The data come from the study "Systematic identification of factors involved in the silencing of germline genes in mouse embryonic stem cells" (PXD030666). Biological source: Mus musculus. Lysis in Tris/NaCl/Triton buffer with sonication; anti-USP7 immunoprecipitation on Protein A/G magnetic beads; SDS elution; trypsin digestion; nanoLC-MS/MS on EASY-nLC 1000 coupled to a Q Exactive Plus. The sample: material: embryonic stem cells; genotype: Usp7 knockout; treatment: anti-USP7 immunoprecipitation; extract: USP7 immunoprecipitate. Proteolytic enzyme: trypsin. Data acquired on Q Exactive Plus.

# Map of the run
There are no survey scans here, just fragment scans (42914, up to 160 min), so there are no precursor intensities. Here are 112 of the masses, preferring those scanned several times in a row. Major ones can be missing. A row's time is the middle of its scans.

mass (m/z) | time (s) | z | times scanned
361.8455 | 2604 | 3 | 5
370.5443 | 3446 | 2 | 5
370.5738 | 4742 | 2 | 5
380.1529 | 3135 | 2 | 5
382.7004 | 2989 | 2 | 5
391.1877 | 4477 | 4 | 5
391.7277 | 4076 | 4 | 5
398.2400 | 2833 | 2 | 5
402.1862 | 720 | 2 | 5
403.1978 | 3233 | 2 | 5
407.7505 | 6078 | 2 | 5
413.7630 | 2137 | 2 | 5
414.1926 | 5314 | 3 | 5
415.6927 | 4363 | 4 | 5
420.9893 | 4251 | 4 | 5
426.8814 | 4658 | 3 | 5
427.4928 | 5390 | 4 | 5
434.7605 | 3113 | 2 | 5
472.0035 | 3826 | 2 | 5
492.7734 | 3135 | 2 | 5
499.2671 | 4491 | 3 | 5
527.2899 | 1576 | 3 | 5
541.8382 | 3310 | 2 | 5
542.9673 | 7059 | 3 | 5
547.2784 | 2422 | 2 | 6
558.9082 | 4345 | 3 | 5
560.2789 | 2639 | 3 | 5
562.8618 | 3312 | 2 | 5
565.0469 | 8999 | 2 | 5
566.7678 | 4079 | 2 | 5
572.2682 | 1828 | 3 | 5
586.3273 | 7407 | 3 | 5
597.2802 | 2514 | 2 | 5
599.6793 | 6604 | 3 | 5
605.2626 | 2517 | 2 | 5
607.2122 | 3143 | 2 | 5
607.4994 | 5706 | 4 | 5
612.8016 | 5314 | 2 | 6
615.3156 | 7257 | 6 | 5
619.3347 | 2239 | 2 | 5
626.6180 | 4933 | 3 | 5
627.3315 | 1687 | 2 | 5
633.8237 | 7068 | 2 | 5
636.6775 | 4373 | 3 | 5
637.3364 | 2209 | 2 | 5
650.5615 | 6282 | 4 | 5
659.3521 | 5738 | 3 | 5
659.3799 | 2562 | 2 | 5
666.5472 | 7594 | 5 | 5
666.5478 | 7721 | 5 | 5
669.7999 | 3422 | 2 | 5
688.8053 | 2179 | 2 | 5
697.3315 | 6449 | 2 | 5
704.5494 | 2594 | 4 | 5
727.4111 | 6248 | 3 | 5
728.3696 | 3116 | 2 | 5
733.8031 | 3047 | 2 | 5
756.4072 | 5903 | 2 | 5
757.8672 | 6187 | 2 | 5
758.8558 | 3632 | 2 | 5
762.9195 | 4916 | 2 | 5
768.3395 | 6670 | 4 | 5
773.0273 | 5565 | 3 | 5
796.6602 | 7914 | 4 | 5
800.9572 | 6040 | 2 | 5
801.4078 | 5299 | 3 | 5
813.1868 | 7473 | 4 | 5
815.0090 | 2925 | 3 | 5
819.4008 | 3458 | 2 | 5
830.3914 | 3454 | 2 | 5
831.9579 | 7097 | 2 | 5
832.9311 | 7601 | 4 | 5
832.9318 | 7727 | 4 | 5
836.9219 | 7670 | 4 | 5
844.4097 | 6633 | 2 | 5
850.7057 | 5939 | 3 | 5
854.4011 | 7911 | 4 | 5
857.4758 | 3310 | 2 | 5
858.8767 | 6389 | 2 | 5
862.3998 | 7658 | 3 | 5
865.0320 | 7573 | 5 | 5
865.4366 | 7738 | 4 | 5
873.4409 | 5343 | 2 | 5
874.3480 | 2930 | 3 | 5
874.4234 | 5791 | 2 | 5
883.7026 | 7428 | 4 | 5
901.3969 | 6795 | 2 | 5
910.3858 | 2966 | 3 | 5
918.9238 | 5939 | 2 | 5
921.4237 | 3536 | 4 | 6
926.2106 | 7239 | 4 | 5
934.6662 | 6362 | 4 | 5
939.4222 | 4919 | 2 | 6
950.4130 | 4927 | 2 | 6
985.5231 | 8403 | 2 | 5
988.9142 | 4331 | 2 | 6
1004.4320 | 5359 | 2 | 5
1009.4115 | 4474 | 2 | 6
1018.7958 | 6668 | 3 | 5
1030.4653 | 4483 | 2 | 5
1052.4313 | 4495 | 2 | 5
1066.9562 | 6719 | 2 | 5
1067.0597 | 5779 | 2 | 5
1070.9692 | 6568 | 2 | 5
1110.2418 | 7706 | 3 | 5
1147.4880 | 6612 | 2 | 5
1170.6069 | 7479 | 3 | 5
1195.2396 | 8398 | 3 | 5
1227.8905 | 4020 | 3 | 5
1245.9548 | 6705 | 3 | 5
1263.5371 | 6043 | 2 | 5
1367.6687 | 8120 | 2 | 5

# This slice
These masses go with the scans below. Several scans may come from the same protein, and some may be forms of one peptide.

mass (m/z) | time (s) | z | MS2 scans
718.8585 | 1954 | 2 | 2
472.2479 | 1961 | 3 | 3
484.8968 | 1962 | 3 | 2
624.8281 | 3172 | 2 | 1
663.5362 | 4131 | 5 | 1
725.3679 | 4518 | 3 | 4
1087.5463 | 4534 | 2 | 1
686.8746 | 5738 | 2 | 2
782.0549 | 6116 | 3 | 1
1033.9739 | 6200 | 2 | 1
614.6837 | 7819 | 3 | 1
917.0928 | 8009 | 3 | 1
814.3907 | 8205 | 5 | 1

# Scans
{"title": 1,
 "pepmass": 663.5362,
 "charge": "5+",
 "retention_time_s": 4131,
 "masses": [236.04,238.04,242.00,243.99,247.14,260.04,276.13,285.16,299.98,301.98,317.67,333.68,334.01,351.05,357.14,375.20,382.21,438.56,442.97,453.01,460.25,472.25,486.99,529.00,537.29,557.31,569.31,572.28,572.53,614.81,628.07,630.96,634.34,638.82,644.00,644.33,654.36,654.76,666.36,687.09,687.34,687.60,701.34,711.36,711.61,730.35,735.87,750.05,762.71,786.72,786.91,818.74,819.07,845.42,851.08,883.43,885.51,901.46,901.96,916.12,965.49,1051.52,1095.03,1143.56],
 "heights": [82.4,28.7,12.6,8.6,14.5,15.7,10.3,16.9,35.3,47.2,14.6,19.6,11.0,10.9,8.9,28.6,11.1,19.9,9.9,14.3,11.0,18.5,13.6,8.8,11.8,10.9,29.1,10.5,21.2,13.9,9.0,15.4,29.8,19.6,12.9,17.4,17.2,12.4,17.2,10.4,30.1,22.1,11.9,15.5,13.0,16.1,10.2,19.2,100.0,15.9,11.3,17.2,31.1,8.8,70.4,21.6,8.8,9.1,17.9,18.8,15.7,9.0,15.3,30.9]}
Top candidate: VFQPPPPPPAPSGDGATEKERGPGGQQPPQHR 0.90
Protein: Neurabin-2 (Ppp1r9b, Q6R891)
Assignments: y4 537.29, y5 634.34, y5^2 317.67, y16^2 901.46, y18^2 965.49, y18^3 644.00, y20^2 1051.52, y20^3 701.34, y21^2 1095.03, y21^3 730.35, y22^2 1143.56, y22^3 762.71, y24^3 818.74, y25^3 851.08, y26^3 883.43, b2 247.14, b3 375.20, b4 472.25, b5 569.31, b6 666.36, int. PSGD 357.14, int. PPPPA 460.25, int. PPPPPA 557.31, y18^3 iso1 644.33, y24^3 iso1 819.07, y16^2 iso1 901.96

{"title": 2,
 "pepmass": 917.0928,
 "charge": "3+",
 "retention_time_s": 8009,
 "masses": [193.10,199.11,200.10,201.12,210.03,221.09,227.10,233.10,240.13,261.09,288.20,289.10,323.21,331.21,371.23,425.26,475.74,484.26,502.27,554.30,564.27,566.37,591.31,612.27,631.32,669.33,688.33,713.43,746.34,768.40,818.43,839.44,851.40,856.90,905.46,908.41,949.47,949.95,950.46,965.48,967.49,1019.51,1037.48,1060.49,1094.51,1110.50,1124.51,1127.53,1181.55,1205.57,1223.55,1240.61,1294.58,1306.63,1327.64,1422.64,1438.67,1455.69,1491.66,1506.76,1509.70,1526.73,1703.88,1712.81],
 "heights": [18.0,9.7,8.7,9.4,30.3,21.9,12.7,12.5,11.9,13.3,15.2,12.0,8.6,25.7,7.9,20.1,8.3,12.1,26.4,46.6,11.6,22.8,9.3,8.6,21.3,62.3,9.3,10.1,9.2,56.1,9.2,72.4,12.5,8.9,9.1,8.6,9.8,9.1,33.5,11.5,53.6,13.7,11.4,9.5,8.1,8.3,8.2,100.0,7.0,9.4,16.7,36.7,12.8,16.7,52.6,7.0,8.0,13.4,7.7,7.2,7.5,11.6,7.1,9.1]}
Top candidate: MEKLEGYWGEAQSLC[+57.0215]QAVDEHLR 0.99
Protein: Neurabin-2 (Ppp1r9b, Q6R891)
Assignments: y2 288.20, y3 425.26, y4 554.30, y5 669.33, y6 768.40, y7 839.44, y8 967.49, y8^2 484.26, y9 1127.53, y9^2 564.27, y10 1240.61, y11 1327.64, y12 1455.69, y13 1526.73, y15 1712.81, y15^2 856.90, y16^2 949.95, y19^2 1124.51, b2 261.09, b4 502.27, b5 631.32, b6 688.33, b7 851.40, b8 1037.48, b9 1094.51, b10 1223.55, b10^2 612.27, b11 1294.58, b12 1422.64, y8-NH3 950.46, y8-NH3^2 475.74, y9-NH3 1110.50, y12-NH3 1438.67, y13-NH3 1509.70, b13-H2O 1491.66, b13-H2O^2 746.34, a2 233.10, int. GY-CO 193.10, int. AQ 200.10, int. SL 201.12, int. GY 221.09, int. C[+57.0215]Q 289.10, int. EKL 371.23

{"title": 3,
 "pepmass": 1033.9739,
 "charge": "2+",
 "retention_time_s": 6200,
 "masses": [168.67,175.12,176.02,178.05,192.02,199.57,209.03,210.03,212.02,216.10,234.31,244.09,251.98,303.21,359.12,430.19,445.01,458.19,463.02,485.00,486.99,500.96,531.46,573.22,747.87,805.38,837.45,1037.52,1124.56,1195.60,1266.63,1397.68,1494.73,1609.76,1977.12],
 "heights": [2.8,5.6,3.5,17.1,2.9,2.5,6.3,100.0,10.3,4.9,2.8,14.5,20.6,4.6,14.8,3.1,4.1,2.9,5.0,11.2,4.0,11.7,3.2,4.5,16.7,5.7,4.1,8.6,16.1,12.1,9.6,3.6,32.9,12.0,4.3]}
Top candidate: NEDVDPMAASAEYELEKR 0.99
Protein: Neurabin-2 (Ppp1r9b, Q6R891)
Assignments: y1 175.12, y2 303.21, y6 837.45, y8 1037.52, y9 1124.56, y10 1195.60, y11 1266.63, y12 1397.68, y13 1494.73, y13^2 747.87, y14 1609.76, y14^2 805.38, b2 244.09, b3 359.12, b4 458.19, b5 573.22, a2 216.10, a4 430.19

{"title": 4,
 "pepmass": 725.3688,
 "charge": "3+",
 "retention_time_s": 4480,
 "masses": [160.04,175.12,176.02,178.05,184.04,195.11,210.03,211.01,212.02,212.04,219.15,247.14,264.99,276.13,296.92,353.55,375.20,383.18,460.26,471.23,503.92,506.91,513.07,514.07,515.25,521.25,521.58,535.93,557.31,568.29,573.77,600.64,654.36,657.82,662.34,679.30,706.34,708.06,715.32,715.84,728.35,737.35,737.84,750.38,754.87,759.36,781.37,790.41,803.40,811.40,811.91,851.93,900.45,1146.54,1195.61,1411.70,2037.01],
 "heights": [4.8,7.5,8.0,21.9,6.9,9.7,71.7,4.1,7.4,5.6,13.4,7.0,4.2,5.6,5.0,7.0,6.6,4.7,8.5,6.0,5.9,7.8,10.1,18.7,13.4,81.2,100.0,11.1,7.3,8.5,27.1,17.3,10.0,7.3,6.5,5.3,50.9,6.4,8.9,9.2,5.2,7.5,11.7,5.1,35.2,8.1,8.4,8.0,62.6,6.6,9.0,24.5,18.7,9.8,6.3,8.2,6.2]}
Against scan 1, this peptide measures about 1139.56 Da lighter. Recurring here: scan 1's b2 and b3. Shifted by that mass, divided by the ion's charge: scan 1's y22^2 to 573.77 (y11^2 here).
Top candidate: VFQPPPPPPAPSGDGATEKER 0.99
Protein: Neurabin-2 (Ppp1r9b, Q6R891)
Assignments: y1 175.12, y5 662.34, y7 790.41, y11 1146.54, y11^2 573.77, y13^2 657.82, y14 1411.70, y14^2 706.34, y15^2 754.87, y16^2 803.40, y17^2 851.93, y18^2 900.45, y18^3 600.64, b2 247.14, b3 375.20, b12-NH3 1195.61, a2 219.15, int. PPPPA 460.26, int. PPPPPA 557.31

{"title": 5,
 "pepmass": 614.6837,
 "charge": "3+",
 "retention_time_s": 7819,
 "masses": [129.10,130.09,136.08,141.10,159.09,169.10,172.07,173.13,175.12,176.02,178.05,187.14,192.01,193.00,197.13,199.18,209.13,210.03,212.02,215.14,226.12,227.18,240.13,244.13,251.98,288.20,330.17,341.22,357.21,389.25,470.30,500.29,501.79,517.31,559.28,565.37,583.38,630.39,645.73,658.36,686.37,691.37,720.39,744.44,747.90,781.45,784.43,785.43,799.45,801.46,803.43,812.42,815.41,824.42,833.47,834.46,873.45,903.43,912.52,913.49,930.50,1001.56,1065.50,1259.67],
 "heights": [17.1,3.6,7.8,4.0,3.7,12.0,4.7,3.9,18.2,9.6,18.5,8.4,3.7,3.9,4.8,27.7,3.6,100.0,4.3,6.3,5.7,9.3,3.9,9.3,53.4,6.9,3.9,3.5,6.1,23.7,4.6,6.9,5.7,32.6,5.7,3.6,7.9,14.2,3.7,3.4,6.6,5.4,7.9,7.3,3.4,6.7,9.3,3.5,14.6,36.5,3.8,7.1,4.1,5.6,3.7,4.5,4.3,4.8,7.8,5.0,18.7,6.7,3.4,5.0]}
Top candidate: LLDKISELEGNLQTLR 0.99
Protein: Neurabin-2 (Ppp1r9b, Q6R891)
Assignments: y1 175.12, y2 288.20, y3 389.25, y4 517.31, y5 630.39, y6 744.44, y7 801.46, y8 930.50, y11 1259.67, b2 227.18, b4 470.30, b5 583.38, b7 799.45, b15^2 834.46, y7-NH3 784.43, b5-H2O 565.37, b7-H2O 781.45, a2 199.18, int. GN 172.07, int. TL-CO 187.14, int. TL-H2O 197.13, int. TL 215.14, int. DK 244.13, int. ISE 330.17, int. LDK 357.21

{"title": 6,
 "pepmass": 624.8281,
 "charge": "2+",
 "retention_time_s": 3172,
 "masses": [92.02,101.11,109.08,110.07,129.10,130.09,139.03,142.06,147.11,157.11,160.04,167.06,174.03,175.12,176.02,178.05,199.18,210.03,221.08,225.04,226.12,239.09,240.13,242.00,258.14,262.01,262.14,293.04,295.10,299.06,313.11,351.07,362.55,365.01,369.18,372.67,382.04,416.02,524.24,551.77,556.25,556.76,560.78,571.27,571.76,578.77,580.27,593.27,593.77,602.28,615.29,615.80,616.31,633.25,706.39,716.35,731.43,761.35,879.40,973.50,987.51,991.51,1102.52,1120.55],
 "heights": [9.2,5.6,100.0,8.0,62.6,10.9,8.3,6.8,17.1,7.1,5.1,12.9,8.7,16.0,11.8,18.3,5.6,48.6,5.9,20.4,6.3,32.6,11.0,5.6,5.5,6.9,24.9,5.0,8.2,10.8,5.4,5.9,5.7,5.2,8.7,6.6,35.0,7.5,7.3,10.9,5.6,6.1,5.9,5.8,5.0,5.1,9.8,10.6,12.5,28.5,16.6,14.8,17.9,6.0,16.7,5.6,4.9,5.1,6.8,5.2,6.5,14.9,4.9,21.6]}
Top candidate: KEEMDKLLDK 0.99
Protein: Neurabin-2 (Ppp1r9b, Q6R891)
Assignments: y1 147.11, y2 262.14, y6 731.43, y8 991.51, y9 1120.55, y9^2 560.78, b2 258.14, b5 633.25, b6 761.35, b8 987.51, b9^2 551.77, y1-H2O 129.10, y1-NH3 130.09, y8-H2O 973.50, b2-H2O 240.13, b3-H2O 369.18, b6-NH3^2 372.67, a1 101.11, precursor-NH3^2 616.31

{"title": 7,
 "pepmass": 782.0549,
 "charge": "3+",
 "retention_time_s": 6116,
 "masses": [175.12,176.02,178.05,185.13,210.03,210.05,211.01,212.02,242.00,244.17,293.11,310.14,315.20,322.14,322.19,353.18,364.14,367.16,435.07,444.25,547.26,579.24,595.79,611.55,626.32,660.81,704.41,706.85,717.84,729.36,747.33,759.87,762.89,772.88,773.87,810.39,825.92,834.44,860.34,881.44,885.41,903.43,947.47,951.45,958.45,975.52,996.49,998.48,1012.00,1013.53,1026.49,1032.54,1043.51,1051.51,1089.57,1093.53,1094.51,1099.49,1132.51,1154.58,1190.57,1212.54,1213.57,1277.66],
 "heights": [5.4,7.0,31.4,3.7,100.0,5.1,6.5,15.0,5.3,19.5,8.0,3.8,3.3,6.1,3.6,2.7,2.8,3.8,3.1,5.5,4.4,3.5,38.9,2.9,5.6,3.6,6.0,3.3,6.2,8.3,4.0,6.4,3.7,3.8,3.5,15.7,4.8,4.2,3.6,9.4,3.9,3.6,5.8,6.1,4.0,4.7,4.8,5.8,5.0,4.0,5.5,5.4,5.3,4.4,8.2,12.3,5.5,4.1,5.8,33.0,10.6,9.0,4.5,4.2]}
Top candidate: unknown

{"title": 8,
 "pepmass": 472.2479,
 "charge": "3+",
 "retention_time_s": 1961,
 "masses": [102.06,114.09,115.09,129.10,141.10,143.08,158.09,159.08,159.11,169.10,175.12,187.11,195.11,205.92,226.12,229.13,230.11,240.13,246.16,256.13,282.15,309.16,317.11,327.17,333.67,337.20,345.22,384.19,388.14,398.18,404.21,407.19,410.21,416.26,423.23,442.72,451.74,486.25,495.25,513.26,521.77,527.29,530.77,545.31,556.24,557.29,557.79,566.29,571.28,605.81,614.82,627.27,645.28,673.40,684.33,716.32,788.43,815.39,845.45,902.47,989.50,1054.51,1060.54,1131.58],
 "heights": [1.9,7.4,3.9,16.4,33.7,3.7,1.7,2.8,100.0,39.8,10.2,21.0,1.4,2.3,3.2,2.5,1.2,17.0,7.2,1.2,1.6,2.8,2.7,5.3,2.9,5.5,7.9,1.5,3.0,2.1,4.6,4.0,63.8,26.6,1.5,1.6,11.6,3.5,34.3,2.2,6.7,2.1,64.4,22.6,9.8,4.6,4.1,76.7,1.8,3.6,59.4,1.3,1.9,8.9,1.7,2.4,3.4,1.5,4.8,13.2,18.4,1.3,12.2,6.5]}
Top candidate: SVPAASGGDKEAVAR 0.99
Protein: Neurabin-2 (Ppp1r9b, Q6R891)
Assignments: y1 175.12, y2 246.16, y3 345.22, y4 416.26, y5 545.31, y6 673.40, y6^2 337.20, y7 788.43, y8 845.45, y8^2 423.23, y9 902.47, y9^2 451.74, y10 989.50, y10^2 495.25, y11 1060.54, y11^2 530.77, y12 1131.58, y12^2 566.29, y13^2 614.82, y13^3 410.21, b2 187.11, y1-NH3 158.09, y2-NH3 229.13, y5-H2O 527.29, y10-H2O^2 486.25, y11-H2O^2 521.77, y13-H2O^2 605.81, b2-H2O 169.10, a2 159.11, int. AA-CO 115.09, int. AA 143.08, int. AS 159.08, int. AAS 230.11, int. PAA 240.13, int. SGGD 317.11, int. PAAS 327.17, int. PAASG 384.19, immonium E 102.06

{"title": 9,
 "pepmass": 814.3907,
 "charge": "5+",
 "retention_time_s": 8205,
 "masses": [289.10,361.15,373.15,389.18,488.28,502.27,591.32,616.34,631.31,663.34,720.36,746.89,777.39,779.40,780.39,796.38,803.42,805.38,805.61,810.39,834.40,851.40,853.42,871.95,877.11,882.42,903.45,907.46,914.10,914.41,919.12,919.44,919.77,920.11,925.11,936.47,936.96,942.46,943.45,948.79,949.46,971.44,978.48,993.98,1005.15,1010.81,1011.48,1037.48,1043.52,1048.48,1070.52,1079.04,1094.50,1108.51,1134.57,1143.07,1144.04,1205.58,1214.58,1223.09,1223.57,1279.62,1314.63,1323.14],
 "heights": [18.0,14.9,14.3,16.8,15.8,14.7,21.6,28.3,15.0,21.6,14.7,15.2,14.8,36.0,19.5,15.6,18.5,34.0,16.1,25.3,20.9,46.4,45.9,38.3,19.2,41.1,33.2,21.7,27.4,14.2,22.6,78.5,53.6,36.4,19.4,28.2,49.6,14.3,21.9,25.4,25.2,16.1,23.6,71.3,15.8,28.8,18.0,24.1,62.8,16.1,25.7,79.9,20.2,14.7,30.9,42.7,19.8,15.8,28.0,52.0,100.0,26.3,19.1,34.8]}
Top candidate: MEKLEGYWGEAQSLC[+57.0215]QAVDEHLRETQAQYQALER at M+1 0.98
Protein: Neurabin-2 (Ppp1r9b, Q6R891)
Assignments: y4 488.28, y5 616.34, y6 779.40, y7 907.46, y12^2 746.89, y13^2 803.42, y14^2 871.95, y15^2 936.47, y16^2 993.98, y17^2 1043.52, y18^2 1079.04, y19^2 1143.07, y20^2 1223.09, y21^2 1279.62, y21^3 853.42, y22^2 1323.14, y22^3 882.42, y23^3 925.11, y24^3 948.79, y26^3 1010.81, b3 389.18, b4 502.27, b5 631.31, b7 851.40, b8 1037.48, b9 1094.50, y18-NH3^2 1070.52, y19-NH3^2 1134.57, y20-NH3^2 1214.58, y22-NH3^2 1314.63, int. C[+57.0215]Q 289.10, int. SLC[+57.0215] 361.15, int. WGE 373.15

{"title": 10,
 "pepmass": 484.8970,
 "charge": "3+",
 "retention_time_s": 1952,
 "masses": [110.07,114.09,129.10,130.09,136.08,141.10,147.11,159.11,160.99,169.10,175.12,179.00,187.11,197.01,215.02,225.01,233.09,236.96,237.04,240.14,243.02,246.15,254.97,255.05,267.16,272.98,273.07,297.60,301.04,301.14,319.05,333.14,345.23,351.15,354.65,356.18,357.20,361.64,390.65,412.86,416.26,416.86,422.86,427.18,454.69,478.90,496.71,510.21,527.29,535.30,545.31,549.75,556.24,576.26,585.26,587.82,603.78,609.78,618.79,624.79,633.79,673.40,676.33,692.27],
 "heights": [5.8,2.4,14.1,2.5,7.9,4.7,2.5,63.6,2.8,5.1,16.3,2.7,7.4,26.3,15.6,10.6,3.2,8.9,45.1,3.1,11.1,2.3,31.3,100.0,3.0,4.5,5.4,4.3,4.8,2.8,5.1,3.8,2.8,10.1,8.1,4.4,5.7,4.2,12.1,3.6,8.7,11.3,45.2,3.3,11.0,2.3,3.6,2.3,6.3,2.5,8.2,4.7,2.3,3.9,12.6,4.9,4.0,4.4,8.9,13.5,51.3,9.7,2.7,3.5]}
Relative to scan 8, the neutral mass is about 37.95 Da heavier. Recurring here: that scan's b2, y1, y2, y3, y4, y5 and y6. Shifted by that mass, divided by the ion's charge: scan 8's y11^2 to 549.75, y12^2 to 585.26, y13^2 to 633.79, y13^3 to 422.86.
Top candidate: SVPAASGGDKEAVAR and a calcium ion in place of two protons (+37.947 Da), position not fixed by the fragments 0.90
Protein: Neurabin-2 (Ppp1r9b, Q6R891)
Assignments: y1 175.12, y2 246.15, y3 345.23, y4 416.26, y5 545.31, y6 673.40, y11^2 549.75, y12^2 585.26, y13^2 633.79, y13^3 422.86, b2 187.11, b10^2 454.69, y5-H2O 527.29, y12-H2O^2 576.26, y13-H2O^2 624.79, b2-H2O 169.10, b11-H2O^2 510.21, a2 159.11, precursor-H2O^3 478.90, int. PAA 240.14

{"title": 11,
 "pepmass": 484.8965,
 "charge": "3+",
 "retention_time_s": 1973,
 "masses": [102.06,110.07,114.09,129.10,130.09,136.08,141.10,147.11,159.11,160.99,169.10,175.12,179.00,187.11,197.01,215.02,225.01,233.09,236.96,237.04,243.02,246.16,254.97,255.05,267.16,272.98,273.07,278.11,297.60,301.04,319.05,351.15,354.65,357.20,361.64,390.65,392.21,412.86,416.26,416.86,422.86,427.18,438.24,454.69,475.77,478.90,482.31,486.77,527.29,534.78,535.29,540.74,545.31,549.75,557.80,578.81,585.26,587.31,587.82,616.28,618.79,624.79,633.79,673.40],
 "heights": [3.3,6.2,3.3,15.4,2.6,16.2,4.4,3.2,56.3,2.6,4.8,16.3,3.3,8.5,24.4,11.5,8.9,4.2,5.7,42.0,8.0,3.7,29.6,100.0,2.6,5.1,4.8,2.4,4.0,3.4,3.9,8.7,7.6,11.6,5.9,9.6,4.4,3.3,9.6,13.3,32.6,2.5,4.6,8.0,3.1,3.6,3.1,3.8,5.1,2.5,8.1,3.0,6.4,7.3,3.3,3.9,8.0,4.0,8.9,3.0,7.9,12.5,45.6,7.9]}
Same precursor as scan 10 and at about the same time. Recurring here: that scan's y2, y4, y5, y6, y11^2, y12^2, y13^2 and y13^3.
Top candidate: SVPAASGGDKEAVAR with a calcium ion in place of two protons (+37.947 Da); the site is not settled 0.90
Protein: Neurabin-2 (Ppp1r9b, Q6R891)
Assignments: y1 175.12, y2 246.16, y4 416.26, y5 545.31, y6 673.40, y11^2 549.75, y12^2 585.26, y13^2 633.79, y13^3 422.86, b2 187.11, b10^2 454.69, y5-H2O 527.29, y11-H2O^2 540.74, y13-H2O^2 624.79, b2-H2O 169.10, a2 159.11, immonium E 102.06

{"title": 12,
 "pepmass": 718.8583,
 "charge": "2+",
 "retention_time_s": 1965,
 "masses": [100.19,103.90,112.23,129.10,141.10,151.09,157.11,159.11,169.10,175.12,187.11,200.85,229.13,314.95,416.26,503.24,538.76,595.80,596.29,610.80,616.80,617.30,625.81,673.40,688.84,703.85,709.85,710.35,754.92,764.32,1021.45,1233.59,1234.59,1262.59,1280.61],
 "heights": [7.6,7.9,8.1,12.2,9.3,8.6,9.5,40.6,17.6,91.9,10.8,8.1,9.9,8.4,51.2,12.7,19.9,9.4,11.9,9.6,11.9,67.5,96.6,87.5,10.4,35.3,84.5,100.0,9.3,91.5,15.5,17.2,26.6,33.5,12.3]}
Top candidate: SVPAASGGDKEAVAR with a sodium ion in place of a proton (+21.982 Da) (unlocalised) 0.40
Protein: Neurabin-2 (Ppp1r9b, Q6R891), if the peptide is right
Assignments: y1 175.12, y4 416.26, y6 673.40, y13^2 625.81, b2 187.11, b9 764.32, b11 1021.45, b13^2 596.29, b14 1262.59, y1-H2O 157.11, y2-NH3 229.13, y13-NH3 1233.59, y13-H2O^2 616.80, y13-NH3^2 617.30, b2-H2O 169.10, a2 159.11, precursor-H2O^2 709.85, precursor-NH3^2 710.35

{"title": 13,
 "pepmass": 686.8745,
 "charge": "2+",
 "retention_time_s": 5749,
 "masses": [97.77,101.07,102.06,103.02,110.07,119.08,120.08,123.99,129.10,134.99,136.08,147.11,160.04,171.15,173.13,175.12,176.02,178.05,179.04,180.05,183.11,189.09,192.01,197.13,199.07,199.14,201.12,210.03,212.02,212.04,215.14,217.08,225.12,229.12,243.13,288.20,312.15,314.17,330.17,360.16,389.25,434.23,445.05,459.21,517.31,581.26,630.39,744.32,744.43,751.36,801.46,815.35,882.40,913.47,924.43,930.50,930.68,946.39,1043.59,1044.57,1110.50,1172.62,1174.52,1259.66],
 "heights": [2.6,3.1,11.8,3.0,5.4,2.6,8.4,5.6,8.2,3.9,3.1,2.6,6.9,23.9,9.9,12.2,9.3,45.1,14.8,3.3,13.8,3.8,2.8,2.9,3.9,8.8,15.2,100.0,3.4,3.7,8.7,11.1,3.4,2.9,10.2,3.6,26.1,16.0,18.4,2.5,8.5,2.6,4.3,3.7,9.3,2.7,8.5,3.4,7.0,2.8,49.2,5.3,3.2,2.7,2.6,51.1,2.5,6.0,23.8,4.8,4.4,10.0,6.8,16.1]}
Compared with scan 5, this peptide measures about 469.29 Da lighter. Shared peaks include that scan's y2, y3, y4, y5, y6, y7, y8 and y11. Shifted by that mass: scan 5's b7 to 330.17 (b3 here).
Top candidate: ISELEGNLQTLR 0.99
Protein: Neurabin-2 (Ppp1r9b, Q6R891)
Assignments: y1 175.12, y2 288.20, y3 389.25, y4 517.31, y5 630.39, y6 744.43, y7 801.46, y8 930.50, y9 1043.59, y10 1172.62, y11 1259.66, b2 201.12, b3 330.17, y8-NH3 913.47, b2-H2O 183.11, b3-H2O 312.15, a2 173.13, int. SE-CO 189.09, int. TL-H2O 197.13, int. SE-H2O 199.07, int. TL 215.14, int. SE 217.08, int. EL-H2O 225.12, int. EL 243.13, int. SELE 459.21, immonium Q 101.07, immonium E 102.06

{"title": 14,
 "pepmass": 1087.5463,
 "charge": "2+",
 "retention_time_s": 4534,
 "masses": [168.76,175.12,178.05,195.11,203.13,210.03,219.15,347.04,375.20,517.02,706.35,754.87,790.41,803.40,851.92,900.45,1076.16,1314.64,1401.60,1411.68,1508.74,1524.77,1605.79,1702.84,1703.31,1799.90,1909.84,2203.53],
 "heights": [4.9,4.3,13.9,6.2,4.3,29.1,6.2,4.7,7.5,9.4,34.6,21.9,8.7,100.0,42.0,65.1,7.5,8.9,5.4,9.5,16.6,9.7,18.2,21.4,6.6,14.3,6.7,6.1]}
The same neutral mass as scan 4, in a different charge state. Recurring here: that scan's y1, y7, y14, y14^2, y15^2, y16^2, y17^2 and y18^2.
Top candidate: VFQPPPPPPAPSGDGATEKER 0.90
Protein: Neurabin-2 (Ppp1r9b, Q6R891)
Assignments: y1 175.12, y7 790.41, y13 1314.64, y14 1411.68, y14^2 706.35, y15 1508.74, y15^2 754.87, y16 1605.79, y16^2 803.40, y17 1702.84, y17^2 851.92, y18 1799.90, y18^2 900.45, b3 375.20, a2 219.15, int. PP 195.11

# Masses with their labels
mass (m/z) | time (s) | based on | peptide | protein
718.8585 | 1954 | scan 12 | SVPAASGGDKEAVAR with a sodium ion in place of a proton (+21.982 Da) (unlocalised) (only a guess) | Ppp1r9b, if the peptide is right
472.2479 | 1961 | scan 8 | SVPAASGGDKEAVAR | Ppp1r9b
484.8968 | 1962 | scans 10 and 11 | SVPAASGGDKEAVAR and a calcium ion in place of two protons (+37.947 Da), position not fixed by the fragments | Ppp1r9b
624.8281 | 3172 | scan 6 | KEEMDKLLDK | Ppp1r9b
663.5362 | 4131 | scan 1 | VFQPPPPPPAPSGDGATEKERGPGGQQPPQHR | Ppp1r9b
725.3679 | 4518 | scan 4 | VFQPPPPPPAPSGDGATEKER | Ppp1r9b
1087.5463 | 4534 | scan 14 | VFQPPPPPPAPSGDGATEKER | Ppp1r9b
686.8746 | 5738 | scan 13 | ISELEGNLQTLR | Ppp1r9b
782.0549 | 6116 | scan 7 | not assigned | -
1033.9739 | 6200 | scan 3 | NEDVDPMAASAEYELEKR | Ppp1r9b
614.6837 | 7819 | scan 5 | LLDKISELEGNLQTLR | Ppp1r9b
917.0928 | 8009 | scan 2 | MEKLEGYWGEAQSLC[+57.0215]QAVDEHLR | Ppp1r9b
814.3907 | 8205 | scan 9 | MEKLEGYWGEAQSLC[+57.0215]QAVDEHLRETQAQYQALER at M+1 | Ppp1r9b

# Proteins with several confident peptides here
- Scans 1, 2, 3, 4, 5, 6, 8, 9, 10, 11, 13 and 14: 9 peptides of Neurabin-2 (Ppp1r9b, Q6R891). These scans cover residues 154-168, 250-281, 471-488, 720-753 and 791-812 of its 817 residues. Scan 12 may belong here too.